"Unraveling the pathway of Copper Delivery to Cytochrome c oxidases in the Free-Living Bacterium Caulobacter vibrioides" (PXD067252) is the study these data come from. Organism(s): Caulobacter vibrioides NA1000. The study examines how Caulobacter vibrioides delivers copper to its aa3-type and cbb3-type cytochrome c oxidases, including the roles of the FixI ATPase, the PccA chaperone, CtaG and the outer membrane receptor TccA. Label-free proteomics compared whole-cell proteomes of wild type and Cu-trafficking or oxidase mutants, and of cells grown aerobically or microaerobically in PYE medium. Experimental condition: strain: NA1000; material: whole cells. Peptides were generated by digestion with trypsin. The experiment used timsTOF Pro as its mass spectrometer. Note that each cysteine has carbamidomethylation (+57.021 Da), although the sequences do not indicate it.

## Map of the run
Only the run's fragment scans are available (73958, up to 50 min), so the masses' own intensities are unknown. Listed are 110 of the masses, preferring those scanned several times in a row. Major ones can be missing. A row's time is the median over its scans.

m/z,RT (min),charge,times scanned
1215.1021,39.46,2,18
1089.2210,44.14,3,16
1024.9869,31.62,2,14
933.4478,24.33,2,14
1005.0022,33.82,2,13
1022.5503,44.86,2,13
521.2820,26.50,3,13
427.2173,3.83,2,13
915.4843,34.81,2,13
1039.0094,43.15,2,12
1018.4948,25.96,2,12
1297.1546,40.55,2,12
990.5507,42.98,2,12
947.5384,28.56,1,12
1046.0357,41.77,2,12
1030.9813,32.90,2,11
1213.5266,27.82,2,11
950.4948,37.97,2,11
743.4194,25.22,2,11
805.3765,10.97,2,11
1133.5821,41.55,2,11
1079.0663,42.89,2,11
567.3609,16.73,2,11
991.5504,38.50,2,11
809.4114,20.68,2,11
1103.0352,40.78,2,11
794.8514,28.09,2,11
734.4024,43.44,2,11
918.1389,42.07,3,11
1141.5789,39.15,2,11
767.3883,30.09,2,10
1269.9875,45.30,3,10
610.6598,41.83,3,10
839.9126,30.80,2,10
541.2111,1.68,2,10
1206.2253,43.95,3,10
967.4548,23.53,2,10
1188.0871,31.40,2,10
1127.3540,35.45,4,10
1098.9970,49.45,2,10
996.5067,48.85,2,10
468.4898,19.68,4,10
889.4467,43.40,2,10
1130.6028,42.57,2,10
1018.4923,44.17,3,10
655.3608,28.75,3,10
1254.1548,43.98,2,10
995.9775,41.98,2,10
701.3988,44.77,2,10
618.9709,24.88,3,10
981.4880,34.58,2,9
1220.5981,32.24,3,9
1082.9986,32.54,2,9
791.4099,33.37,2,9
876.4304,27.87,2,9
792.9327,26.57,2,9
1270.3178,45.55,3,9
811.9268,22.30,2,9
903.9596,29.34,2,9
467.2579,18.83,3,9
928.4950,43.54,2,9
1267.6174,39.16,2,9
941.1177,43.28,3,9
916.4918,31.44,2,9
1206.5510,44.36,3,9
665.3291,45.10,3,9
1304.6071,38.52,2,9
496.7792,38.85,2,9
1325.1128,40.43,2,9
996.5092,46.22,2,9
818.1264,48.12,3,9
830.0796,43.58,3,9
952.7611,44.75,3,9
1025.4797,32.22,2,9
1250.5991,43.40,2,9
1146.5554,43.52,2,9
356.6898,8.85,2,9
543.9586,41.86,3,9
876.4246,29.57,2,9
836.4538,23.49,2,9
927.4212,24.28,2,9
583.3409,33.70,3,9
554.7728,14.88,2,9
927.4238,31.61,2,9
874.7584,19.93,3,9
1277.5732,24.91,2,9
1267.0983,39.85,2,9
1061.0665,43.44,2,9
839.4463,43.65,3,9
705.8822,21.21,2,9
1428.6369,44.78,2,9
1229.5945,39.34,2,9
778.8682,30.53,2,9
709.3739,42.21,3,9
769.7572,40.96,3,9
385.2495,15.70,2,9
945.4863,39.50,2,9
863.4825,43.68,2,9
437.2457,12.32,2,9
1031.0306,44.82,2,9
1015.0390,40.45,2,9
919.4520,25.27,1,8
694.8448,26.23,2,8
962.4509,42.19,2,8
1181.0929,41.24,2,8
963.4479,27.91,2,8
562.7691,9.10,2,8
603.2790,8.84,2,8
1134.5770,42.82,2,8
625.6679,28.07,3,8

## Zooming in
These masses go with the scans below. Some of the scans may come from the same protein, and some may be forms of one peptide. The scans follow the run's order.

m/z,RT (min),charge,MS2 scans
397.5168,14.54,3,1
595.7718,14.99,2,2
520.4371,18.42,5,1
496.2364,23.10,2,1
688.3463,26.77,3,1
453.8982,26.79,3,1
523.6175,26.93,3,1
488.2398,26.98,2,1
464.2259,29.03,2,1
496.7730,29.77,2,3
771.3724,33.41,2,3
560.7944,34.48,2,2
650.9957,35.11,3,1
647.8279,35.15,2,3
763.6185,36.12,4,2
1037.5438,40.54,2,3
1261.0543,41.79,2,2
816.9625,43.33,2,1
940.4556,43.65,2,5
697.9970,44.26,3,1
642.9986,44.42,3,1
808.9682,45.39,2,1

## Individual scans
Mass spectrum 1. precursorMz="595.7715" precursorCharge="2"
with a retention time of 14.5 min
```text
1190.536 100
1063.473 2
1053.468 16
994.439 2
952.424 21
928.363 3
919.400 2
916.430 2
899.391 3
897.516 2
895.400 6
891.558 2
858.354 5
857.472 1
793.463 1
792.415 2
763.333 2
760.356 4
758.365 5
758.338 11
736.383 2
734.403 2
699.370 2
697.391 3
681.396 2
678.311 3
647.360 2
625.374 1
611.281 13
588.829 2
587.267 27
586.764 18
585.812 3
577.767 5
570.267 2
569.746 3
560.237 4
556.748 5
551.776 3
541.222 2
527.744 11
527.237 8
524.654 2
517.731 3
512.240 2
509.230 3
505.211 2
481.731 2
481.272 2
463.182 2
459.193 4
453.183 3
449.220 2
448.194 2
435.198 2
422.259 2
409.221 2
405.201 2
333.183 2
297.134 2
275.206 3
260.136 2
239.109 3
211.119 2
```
Peaks accounted for:
211.119,a2
239.109,b2
297.134,y5-H2O(2+)
333.183,y3
448.194,internal HFY
527.237,y9(2+)
527.744,y9(2+) iso1
586.764,p-H2O(2+)
587.267,p-NH3(2+)
611.281,y5
758.338,y6
858.354,b7
895.400,y7
952.424,y8
1053.468,y9
Proposed peptide: HTGHFYDSAR
Certainty: 0.99

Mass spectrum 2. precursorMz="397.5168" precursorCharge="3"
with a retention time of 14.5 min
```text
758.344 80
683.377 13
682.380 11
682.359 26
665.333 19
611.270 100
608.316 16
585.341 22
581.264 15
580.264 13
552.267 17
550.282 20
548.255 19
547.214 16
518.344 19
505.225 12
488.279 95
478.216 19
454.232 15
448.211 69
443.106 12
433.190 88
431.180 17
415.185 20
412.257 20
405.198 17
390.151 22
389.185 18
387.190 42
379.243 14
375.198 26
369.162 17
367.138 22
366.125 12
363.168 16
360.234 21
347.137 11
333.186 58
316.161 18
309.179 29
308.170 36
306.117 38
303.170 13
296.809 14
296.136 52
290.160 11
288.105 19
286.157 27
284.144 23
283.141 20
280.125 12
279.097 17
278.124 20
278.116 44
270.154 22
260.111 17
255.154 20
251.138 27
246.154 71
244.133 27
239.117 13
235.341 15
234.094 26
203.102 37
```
The same neutral mass as scan 1, in a different charge state and at about the same time. The peaks in common include scan 1's b2, y3, y5 and y6.
Peaks accounted for:
239.117,b2
246.154,y2
278.124,b3-H2O
296.136,b3
316.161,y3-NH3
333.186,y3
363.168,b6-H2O(2+)
366.125,internal YDS
405.198,a4
415.185,b4-H2O
431.180,y4-NH3
433.190,b4
448.211,y4
552.267,a5
580.264,b5
611.270,y5
758.344,y6
Proposed peptide: HTGHFYDSAR
Certainty: 0.99

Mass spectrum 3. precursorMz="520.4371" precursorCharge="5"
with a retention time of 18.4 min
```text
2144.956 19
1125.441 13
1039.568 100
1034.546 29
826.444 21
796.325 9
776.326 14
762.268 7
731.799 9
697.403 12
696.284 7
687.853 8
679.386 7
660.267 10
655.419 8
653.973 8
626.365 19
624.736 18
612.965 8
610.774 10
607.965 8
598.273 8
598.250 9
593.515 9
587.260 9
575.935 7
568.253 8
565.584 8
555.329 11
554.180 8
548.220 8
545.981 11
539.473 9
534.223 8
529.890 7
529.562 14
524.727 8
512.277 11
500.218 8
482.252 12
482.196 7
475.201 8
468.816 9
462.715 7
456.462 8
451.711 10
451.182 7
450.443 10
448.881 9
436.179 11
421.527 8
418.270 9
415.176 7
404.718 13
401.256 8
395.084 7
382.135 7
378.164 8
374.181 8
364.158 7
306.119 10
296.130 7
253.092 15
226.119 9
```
Peaks accounted for:
382.135,internal HDE
404.718,y8-H2O(2+)
418.270,y4
482.252,y9(2+)
555.329,y5
626.365,y6
679.386,y7-H2O
697.403,y7
826.444,y8
1034.546,y10
2144.956,y20
Proposed peptide: SAASHDAHPHDEHGDAHEAAHGTLK
Certainty: 0.90

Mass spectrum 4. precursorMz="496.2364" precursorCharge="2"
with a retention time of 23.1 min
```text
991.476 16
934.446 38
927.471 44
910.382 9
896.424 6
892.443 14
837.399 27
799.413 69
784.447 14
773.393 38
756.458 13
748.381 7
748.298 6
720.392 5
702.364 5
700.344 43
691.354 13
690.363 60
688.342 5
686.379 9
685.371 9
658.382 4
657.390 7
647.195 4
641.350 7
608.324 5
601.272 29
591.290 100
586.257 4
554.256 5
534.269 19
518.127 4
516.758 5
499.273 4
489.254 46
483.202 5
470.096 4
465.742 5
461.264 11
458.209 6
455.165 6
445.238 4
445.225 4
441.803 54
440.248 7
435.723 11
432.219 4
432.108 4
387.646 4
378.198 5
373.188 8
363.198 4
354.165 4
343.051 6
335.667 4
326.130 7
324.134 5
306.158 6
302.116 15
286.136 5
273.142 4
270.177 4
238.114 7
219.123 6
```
Peaks accounted for:
302.116,b3
306.158,y2
458.209,b5
534.269,y4
591.290,y5
690.363,y6
773.393,y7-CH4SO
837.399,y7
934.446,y8
Proposed peptide: GPM[Oxidation]VGEVMR
Certainty: 0.99
Probable co-eluting peptide: FRGQPVVVMGHEK, 3+, precursor 495.26. Ions: b4 489.254, y5 601.272, y6 700.344, b7 784.447, y7 799.413

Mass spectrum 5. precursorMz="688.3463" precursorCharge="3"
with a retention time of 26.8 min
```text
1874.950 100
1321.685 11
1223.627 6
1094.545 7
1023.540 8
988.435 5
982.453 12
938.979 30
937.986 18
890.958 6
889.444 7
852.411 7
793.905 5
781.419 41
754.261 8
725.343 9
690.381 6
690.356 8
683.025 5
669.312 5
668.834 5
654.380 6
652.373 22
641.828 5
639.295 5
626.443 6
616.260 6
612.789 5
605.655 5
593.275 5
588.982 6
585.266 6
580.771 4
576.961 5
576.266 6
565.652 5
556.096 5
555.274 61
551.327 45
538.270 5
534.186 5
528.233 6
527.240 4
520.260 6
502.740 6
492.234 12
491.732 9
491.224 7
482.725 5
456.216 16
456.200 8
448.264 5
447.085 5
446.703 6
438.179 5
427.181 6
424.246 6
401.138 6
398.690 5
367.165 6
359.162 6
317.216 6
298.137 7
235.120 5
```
Peaks accounted for:
235.120,internal PH
298.137,internal PEA
317.216,y3
427.181,internal PEAE
551.327,y5
555.274,internal PDDKV
576.266,b11-H2O(2+)
585.266,b11(2+)
652.373,y6
725.343,b7-H2O
781.419,y7
889.444,y16(2+)
937.986,y17(2+)
1023.540,y9
1223.627,y11
1874.950,y17
Proposed peptide: STPDDKVPEAEIETPHVAK
Certainty: 0.99

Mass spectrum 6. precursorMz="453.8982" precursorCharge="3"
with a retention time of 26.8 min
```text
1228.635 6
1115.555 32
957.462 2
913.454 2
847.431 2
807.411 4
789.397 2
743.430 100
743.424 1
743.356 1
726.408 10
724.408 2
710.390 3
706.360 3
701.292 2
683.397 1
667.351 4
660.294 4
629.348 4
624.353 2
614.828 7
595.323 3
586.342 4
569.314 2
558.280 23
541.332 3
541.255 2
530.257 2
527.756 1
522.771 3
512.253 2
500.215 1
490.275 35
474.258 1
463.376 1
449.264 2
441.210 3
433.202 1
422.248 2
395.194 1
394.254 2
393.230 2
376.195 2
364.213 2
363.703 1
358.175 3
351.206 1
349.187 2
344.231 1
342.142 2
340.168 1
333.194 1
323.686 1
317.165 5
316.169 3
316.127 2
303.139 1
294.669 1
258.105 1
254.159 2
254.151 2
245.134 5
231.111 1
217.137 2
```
Peaks accounted for:
217.137,a2
245.134,b2
254.159,internal PR
316.169,b3
363.703,y6-NH3(2+)
376.195,y3-NH3
393.230,y3
422.248,internal PRPA
490.275,y4
522.771,y9(2+)
558.280,y10(2+)
614.828,y11(2+)
629.348,y5-NH3
726.408,y6-NH3
743.430,y6
1115.555,y10
1228.635,y11
Proposed peptide: MLAADDPRPAFR
Certainty: 0.99

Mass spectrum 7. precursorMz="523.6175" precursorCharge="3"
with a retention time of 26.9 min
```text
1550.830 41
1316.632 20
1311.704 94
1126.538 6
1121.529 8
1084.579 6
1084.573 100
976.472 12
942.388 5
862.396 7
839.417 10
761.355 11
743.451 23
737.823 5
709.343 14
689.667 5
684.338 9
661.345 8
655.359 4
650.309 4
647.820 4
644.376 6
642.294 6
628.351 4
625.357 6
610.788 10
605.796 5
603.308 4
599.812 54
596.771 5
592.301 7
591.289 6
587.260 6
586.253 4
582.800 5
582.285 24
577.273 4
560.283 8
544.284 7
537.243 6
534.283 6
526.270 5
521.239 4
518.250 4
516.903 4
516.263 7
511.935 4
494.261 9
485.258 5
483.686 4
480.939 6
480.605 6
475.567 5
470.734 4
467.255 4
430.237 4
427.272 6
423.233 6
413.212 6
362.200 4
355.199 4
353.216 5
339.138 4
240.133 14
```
Peaks accounted for:
240.133,b2-H2O
353.216,b3-H2O
427.272,y3-NH3
467.255,b4-H2O
480.605,y12(3+)
480.939,y12(3+) iso1
485.258,y8-H2O(2+)
494.261,y8(2+)
534.283,y9-NH3(2+)
591.289,y10-NH3(2+)
599.812,y10(2+)
644.376,y5
743.451,y6
1084.573,y9
1311.704,y11
Proposed peptide: EKLNPEDVAELRR
Certainty: 0.99

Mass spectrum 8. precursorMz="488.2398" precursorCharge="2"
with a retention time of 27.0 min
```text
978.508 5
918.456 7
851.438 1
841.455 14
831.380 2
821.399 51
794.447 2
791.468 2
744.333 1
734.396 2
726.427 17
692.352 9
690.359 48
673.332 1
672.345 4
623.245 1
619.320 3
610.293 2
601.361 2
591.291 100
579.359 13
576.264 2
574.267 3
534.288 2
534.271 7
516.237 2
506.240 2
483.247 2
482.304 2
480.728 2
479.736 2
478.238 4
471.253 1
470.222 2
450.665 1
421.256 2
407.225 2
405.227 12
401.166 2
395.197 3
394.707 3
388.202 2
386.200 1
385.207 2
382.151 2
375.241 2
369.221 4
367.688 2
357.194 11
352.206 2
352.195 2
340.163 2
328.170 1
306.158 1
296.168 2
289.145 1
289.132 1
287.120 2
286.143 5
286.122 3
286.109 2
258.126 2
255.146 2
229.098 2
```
Relative to scan 4, this peptide measures about 15.99 Da lighter. Shared peaks include that scan's y2, y4, y5 and y6. Moved by the same mass: scan 4's b3 to 286.122, y7 to 821.399, y8 to 918.456.
Peaks accounted for:
258.126,a3
286.122,b3
289.132,y2-NH3
306.158,y2
328.170,internal PMV
385.207,internal VGEV
388.202,y3-NH3
405.227,y3
534.271,y4
574.267,y5-NH3
591.291,y5
672.345,y6-H2O
673.332,y6-NH3
690.359,y6
821.399,y7
918.456,y8
Proposed peptide: GPMVGEVMR
Certainty: 0.99

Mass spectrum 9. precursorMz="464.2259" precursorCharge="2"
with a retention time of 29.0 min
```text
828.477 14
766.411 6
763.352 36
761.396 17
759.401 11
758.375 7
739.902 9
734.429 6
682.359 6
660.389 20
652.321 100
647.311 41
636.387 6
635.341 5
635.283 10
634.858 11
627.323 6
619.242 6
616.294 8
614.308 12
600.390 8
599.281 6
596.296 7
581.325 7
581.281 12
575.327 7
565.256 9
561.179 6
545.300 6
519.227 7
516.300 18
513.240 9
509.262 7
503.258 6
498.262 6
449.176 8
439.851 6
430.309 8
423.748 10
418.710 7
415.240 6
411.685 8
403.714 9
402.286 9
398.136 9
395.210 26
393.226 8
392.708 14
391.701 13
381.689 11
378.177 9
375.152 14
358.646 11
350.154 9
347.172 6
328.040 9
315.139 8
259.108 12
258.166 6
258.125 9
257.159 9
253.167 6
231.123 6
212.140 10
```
Peaks accounted for:
258.125,b2-H2O
259.108,b2-NH3
347.172,b3
378.177,y3-NH3
395.210,y3
581.281,y4
635.283,y5-NH3
652.321,y5
763.352,y6-NH3
Proposed peptide: FQAWYGR
Certainty: 0.95

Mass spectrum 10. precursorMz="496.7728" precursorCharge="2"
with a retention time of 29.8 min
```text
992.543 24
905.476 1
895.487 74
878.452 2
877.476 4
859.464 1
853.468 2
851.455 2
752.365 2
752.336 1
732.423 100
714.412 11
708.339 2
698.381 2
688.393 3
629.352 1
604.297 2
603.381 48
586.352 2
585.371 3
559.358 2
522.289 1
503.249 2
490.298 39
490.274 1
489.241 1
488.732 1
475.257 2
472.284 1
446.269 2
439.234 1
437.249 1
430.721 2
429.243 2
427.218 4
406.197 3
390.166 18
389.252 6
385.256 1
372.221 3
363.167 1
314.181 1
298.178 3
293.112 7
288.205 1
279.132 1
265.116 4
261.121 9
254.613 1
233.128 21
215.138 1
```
Peaks accounted for:
215.138,internal IT
233.128,a2
261.121,b2
265.116,internal YE-CO
288.205,y2
293.112,internal YE
372.221,y3-NH3
389.252,y3
390.166,b3
406.197,internal YEI
472.284,y4-H2O
475.257,a4
490.298,y4
503.249,b4
585.371,y5-H2O
586.352,y5-NH3
603.381,y5
604.297,b5
714.412,y6-H2O
732.423,y6
877.476,y7-H2O
878.452,y7-NH3
895.487,y7
992.543,p
Proposed peptide: PYEITTLR
Certainty: 0.99

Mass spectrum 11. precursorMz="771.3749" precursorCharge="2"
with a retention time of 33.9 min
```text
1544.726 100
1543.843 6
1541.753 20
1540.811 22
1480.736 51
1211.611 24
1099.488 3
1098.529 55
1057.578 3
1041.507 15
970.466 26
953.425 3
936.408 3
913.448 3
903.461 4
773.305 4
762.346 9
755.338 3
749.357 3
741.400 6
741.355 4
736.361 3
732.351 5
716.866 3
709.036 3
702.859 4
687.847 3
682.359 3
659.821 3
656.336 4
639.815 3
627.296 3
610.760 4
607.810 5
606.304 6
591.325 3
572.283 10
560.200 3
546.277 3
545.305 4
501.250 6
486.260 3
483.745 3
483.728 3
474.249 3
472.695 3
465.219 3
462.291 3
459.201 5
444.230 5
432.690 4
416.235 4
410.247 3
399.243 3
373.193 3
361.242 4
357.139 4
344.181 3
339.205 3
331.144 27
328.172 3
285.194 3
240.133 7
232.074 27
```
Peaks accounted for:
232.074,b2
331.144,b3
361.242,y3
373.193,internal CVI
416.235,a4
444.230,b4
462.291,y4
501.250,b5
572.283,b6
606.304,y12(2+)
913.448,y8
953.425,y9-NH3
970.466,y9
1041.507,y10
1098.529,y11
1211.611,y12
1541.753,p
Proposed peptide: ACVIGAGCSGFTTIK
Certainty: 0.99

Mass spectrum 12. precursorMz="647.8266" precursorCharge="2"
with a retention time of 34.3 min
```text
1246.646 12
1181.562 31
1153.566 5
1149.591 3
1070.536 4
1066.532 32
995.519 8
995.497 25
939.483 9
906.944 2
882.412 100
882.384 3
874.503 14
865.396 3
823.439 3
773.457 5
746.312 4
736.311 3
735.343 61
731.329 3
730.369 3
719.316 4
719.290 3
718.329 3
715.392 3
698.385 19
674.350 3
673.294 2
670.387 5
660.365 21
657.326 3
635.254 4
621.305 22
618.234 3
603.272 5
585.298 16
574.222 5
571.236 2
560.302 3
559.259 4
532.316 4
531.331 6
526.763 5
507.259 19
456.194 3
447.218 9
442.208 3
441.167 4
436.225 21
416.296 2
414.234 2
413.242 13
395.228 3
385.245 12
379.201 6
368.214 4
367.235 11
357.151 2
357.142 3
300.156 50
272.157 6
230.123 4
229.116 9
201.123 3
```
Peaks accounted for:
201.123,a2
229.116,b2
272.157,a3
300.156,b3
357.151,internal NNAG
379.201,y3
385.245,a4
395.228,b4-H2O
413.242,b4
436.225,y4
507.259,y5
532.316,a5
560.302,b5
621.305,y6
657.326,b6-NH3
674.350,b6
718.329,y7-NH3
735.343,y7
865.396,y8-NH3
882.412,y8
995.497,y9
1066.532,y10
1181.562,y11
Proposed peptide: IDALFNNAGMTK
Certainty: 0.99
Probable co-eluting peptide: LREGELPGSMTLEDLKR, 3+, precursor 648.68. Ions: y3 416.296, b5 585.298, y5 660.365, b6 698.385, y7 874.503, b9 939.483, y10 1149.591, y11 1246.646

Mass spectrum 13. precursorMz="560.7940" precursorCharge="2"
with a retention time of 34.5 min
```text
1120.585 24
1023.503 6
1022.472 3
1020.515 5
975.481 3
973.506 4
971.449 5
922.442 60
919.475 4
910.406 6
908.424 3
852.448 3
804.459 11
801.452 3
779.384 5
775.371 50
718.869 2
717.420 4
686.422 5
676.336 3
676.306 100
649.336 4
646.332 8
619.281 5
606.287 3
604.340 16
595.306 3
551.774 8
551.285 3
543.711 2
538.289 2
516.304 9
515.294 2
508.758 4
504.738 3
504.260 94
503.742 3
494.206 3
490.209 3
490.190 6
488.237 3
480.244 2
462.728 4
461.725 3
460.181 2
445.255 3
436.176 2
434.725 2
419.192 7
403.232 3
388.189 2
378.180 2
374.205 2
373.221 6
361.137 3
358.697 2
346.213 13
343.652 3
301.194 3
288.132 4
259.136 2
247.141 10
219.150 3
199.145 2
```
Peaks accounted for:
199.145,b2
219.150,internal VF-CO
247.141,internal VF
259.136,y2-NH3
346.213,b3
388.189,y7(2+)
403.232,internal VFVG
419.192,internal FVGD
461.725,y8(2+)
504.260,y4
619.281,y5
676.306,y6
775.371,y7
922.442,y8
1120.585,p
Proposed peptide: VVFVGDPMTR
Certainty: 0.99

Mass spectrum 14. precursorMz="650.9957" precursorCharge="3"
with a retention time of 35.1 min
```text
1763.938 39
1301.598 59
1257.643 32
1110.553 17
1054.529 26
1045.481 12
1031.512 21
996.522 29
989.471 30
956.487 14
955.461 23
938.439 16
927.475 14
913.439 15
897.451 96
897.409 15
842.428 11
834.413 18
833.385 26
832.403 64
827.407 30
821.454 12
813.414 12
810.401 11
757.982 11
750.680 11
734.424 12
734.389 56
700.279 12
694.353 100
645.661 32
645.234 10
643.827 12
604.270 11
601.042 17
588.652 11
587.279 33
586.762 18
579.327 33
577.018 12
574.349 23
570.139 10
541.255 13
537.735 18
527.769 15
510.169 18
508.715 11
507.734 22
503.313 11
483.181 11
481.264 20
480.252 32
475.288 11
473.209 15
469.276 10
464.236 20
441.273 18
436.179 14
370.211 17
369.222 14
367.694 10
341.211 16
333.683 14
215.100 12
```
Peaks accounted for:
367.694,y6(2+)
480.252,b4
503.313,y4
527.769,b9(2+)
574.349,y5
579.327,b5
694.353,b6
734.389,y6
897.451,y7
938.439,b8-NH3
955.461,b8
996.522,y8
1054.529,b9
1110.553,y9
1257.643,y10
Proposed peptide: HTIQVDFNVYCADLKK
Certainty: 0.99

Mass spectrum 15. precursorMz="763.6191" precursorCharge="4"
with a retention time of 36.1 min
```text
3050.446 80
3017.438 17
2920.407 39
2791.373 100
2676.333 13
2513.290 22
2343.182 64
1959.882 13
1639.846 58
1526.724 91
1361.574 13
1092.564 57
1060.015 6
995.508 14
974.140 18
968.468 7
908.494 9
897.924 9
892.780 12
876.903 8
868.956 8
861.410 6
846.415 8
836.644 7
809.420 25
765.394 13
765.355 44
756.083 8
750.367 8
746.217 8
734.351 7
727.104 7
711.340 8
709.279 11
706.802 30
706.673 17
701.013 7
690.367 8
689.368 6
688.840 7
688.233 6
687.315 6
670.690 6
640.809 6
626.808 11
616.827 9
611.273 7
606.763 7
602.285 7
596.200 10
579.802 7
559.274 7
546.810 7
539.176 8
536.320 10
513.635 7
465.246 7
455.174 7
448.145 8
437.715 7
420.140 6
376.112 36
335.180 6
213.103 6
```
Peaks accounted for:
376.112,b3
536.320,y4
539.176,b4
596.200,b5
706.673,y19(3+)
706.802,b12(2+)
709.279,b6
809.420,y7
892.780,y24(3+)
908.494,y8
974.140,y26(3+)
995.508,y9
1092.564,y10
1639.846,y15
1959.882,b17
2343.182,y21
2513.290,y23
2676.333,y24
2791.373,y25
2920.407,y26
Proposed peptide: MEDYGLPKPDHEPLEAHPSVSGEFLTR
Certainty: 0.99

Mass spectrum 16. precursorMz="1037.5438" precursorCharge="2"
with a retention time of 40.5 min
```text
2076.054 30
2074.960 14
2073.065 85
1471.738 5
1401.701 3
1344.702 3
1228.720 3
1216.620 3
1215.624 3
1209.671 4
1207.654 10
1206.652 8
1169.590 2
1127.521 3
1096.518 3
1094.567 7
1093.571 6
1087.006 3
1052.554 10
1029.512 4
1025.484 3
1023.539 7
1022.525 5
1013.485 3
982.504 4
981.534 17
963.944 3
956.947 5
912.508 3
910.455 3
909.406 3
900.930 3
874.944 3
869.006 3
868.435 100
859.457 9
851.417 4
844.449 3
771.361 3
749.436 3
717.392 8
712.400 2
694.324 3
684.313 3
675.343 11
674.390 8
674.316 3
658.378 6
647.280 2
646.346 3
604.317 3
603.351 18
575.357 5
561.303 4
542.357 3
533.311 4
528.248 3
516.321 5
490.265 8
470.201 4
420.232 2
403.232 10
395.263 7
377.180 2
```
Peaks accounted for:
377.180,internal AAAY
490.265,b5
575.357,a6
603.351,b6
674.390,b7
851.417,y8-NH3
859.457,b9
868.435,y8
981.534,y9
1022.525,b10
1052.554,y10
1093.571,b11
1094.567,b11 iso1
1206.652,b12
1207.654,b12 iso1
1215.624,y11
1216.620,y11 iso1
1471.738,y14
Proposed peptide: LAAAYLAGQYALPPPAEMAR
Certainty: 0.90

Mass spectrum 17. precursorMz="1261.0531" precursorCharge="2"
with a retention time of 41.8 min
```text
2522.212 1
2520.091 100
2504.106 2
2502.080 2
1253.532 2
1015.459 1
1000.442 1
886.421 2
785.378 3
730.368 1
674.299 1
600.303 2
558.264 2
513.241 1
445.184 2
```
Peaks accounted for: -
Proposed peptide: no reliable match

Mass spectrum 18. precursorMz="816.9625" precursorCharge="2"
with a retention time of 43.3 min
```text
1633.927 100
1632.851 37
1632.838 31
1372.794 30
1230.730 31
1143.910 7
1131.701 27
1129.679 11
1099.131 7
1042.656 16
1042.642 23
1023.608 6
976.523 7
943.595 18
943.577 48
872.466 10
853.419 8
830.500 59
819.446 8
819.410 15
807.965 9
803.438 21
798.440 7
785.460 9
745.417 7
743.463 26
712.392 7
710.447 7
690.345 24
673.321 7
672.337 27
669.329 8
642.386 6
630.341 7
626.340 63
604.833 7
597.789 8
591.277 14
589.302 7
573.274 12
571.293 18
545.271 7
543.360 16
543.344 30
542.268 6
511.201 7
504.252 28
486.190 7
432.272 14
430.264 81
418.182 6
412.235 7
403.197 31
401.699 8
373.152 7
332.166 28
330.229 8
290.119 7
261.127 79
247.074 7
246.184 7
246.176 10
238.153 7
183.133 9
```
Peaks accounted for:
246.184,y2
261.127,b2
332.166,b3
403.197,b4
430.264,y4
504.252,b5
543.344,y5
573.274,b6-H2O
591.277,b6
642.386,y13-H2O(2+)
672.337,b7-H2O
690.345,b7
743.463,y7
803.438,b8
807.965,p-H2O(2+)
830.500,y8
872.466,b9-H2O
943.577,y9
1042.656,y10
1129.679,y11
1230.730,y12
1372.794,y14
Proposed peptide: LM[Oxidation]AATSVLSSILPSVK
Certainty: 0.99

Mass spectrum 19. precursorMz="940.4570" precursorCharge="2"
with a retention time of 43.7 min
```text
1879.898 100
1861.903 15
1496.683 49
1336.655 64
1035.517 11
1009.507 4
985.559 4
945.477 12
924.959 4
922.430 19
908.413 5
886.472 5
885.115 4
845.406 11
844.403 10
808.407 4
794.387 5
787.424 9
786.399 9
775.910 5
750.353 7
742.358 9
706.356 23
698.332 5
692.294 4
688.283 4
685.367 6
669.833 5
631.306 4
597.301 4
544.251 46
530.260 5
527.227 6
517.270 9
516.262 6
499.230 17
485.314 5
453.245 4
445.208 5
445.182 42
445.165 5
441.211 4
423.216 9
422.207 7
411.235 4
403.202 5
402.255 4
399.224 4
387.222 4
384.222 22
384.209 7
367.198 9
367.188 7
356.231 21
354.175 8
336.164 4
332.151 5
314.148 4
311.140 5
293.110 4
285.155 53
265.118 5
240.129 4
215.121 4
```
Peaks accounted for:
285.155,b3
356.231,a4
367.198,b4-NH3
384.222,b4
423.216,y3
516.262,a5
527.227,b5-NH3
530.260,internal PGFID
544.251,b5
631.306,internal PGFIDT
698.332,b7
706.356,y5
845.406,b8
922.430,y7
1035.517,y8
1336.655,y11
1496.683,y12
1879.898,p
Proposed peptide: VNAVCPGFIDTPWFEK
Certainty: 0.99

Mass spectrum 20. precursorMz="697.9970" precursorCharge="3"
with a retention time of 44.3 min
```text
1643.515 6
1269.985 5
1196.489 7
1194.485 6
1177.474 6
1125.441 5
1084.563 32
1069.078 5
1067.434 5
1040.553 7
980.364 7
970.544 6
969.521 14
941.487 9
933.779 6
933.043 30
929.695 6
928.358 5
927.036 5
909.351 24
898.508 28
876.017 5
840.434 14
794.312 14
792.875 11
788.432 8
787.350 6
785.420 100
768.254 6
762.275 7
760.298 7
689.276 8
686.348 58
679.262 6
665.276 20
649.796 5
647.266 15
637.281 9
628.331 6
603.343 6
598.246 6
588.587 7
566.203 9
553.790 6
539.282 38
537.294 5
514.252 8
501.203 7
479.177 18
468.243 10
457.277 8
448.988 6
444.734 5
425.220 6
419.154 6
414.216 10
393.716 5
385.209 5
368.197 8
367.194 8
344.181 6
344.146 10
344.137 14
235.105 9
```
Peaks accounted for:
344.146,internal VED
367.194,y3
468.243,y4
479.177,b4
539.282,y5
566.203,b5
637.281,a6
647.266,b6-H2O
665.276,b6
686.348,y6
785.420,y7
794.312,b7
898.508,y8
909.351,b8
1084.563,y10
1194.485,b11
Proposed peptide: FTDDSVEDVDAIVFATGYK
Certainty: 0.99

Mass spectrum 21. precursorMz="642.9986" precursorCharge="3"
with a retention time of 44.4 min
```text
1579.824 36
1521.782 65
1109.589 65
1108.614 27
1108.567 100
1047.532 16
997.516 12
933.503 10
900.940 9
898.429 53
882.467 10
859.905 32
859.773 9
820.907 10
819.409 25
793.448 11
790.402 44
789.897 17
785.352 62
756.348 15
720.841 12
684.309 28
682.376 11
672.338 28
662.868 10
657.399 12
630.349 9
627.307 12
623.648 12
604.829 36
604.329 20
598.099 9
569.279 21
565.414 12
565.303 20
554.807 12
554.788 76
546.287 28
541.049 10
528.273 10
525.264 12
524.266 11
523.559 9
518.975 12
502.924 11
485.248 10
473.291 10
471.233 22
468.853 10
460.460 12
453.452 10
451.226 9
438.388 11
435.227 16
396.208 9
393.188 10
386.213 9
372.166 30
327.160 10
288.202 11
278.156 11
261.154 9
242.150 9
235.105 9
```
Peaks accounted for:
235.105,b2
372.166,internal GWQ
393.188,y7(2+)
471.233,internal GWQV
485.248,internal LGWQ
546.287,y10-NH3(2+)
554.788,y10(2+)
569.279,y5
604.329,y11(2+)
604.829,y11(2+) iso1
684.309,y6
785.352,y7
789.897,y14(2+)
790.402,y14(2+) iso1
898.429,y8
1108.567,y10
1521.782,y13
Proposed peptide: SFLGWQVPILTDEAHGR picked at isotope +1
Certainty: 0.90

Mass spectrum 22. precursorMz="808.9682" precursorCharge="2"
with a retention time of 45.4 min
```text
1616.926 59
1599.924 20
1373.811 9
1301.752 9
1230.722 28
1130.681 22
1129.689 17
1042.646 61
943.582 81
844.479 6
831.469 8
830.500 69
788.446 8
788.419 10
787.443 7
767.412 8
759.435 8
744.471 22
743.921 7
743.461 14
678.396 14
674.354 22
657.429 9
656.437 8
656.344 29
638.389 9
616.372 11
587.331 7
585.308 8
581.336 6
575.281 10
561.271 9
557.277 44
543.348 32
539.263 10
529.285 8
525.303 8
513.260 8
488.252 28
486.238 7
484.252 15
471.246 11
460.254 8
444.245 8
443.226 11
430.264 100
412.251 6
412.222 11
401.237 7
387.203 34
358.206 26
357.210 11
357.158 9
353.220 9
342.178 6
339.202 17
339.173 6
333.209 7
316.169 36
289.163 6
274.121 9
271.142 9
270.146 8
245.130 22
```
Against scan 18, the neutral mass is about 15.99 Da lighter. Recurring here: that scan's y4, y5, y7, y8, y9, y10, y11 and y12. Moved by the same mass: that scan's b3 to 316.169, b4 to 387.203, b5 to 488.252, b6 to 575.281, b7 to 674.354.
Peaks accounted for:
245.130,b2
274.121,internal MAA
316.169,b3
333.209,y3
387.203,b4
401.237,internal TSVL
412.251,y4-H2O
430.264,y4
460.254,a5
488.252,b5
543.348,y5
557.277,b6-H2O
575.281,b6
656.344,b7-H2O
656.437,y6
674.354,b7
678.396,y14-NH3(2+)
743.461,y7
743.921,y15-NH3(2+)
759.435,a8
787.443,b8
830.500,y8
943.582,y9
1042.646,y10
1129.689,y11
1230.722,y12
1301.752,y13
1616.926,p
Proposed peptide: LMAATSVLSSILPSVK
Certainty: 0.99

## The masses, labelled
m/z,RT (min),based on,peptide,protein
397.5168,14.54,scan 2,HTGHFYDSAR,Trimethylamine monooxygenase (A0A0H3C5L9)
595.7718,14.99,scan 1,HTGHFYDSAR,Trimethylamine monooxygenase (A0A0H3C5L9)
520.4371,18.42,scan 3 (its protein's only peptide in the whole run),SAASHDAHPHDEHGDAHEAAHGTLK,qoxD (rests on one peptide)
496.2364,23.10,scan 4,GPM[Oxidation]VGEVMR,Poly(A) polymerase/tRNA-nucleotidyltransferase (A0A0H3C6S6)
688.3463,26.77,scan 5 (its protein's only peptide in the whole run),STPDDKVPEAEIETPHVAK,Uncharacterized protein (A0A0H3C372) (rests on one peptide)
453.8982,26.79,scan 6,MLAADDPRPAFR,Poly(A) polymerase/tRNA-nucleotidyltransferase (A0A0H3C6S6)
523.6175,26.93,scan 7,EKLNPEDVAELRR,CopY/TcrY family transcriptional repressor (A0A0H3C8M5)
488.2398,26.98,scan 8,GPMVGEVMR,Poly(A) polymerase/tRNA-nucleotidyltransferase (A0A0H3C6S6)
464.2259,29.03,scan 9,FQAWYGR,Poly(A) polymerase/tRNA-nucleotidyltransferase (A0A0H3C6S6)
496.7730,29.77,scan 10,PYEITTLR,Poly(A) polymerase/tRNA-nucleotidyltransferase (A0A0H3C6S6)
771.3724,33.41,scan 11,ACVIGAGCSGFTTIK,Trimethylamine monooxygenase (A0A0H3C5L9)
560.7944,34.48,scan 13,VVFVGDPMTR,Poly(A) polymerase/tRNA-nucleotidyltransferase (A0A0H3C6S6)
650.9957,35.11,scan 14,HTIQVDFNVYCADLKK,Trimethylamine monooxygenase (A0A0H3C5L9)
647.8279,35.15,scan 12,IDALFNNAGMTK,D-xylose 1-dehydrogenase (A0A0H3C9W0)
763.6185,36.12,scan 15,MEDYGLPKPDHEPLEAHPSVSGEFLTR,Trimethylamine monooxygenase (A0A0H3C5L9)
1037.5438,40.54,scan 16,LAAAYLAGQYALPPPAEMAR,Trimethylamine monooxygenase (A0A0H3C5L9)
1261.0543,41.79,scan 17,unknown,-
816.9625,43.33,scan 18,LM[Oxidation]AATSVLSSILPSVK,Poly(A) polymerase/tRNA-nucleotidyltransferase (A0A0H3C6S6)
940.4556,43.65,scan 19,VNAVCPGFIDTPWFEK,D-xylose 1-dehydrogenase (A0A0H3C9W0)
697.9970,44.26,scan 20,FTDDSVEDVDAIVFATGYK,Trimethylamine monooxygenase (A0A0H3C5L9)
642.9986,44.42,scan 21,SFLGWQVPILTDEAHGR picked at isotope +1,Aspartokinase (A0A0H3C6R1)
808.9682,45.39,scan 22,LMAATSVLSSILPSVK,Poly(A) polymerase/tRNA-nucleotidyltransferase (A0A0H3C6S6)

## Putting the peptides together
- Scans 1, 2, 11, 14, 15, 16 and 20: 6 peptides of Trimethylamine monooxygenase (CCNA_00813, A0A0H3C5L9). These scans cover residues 8-22, 254-280, 302-320, 375-394 and 403-428 of its 458 residues.
- Scans 4, 6, 8, 9, 10, 13, 18 and 22: 6 peptides of Poly(A) polymerase/tRNA-nucleotidyltransferase (CCNA_00413, A0A0H3C6S6). These scans cover residues 92-99, 155-164, 178-184, 217-244 and 378-386 of its 417 residues.
- Scans 12 and 19: 2 peptides of D-xylose 1-dehydrogenase (CCNA_02738, A0A0H3C9W0). These scans cover residues 93-104 and 193-208 of its 273 residues.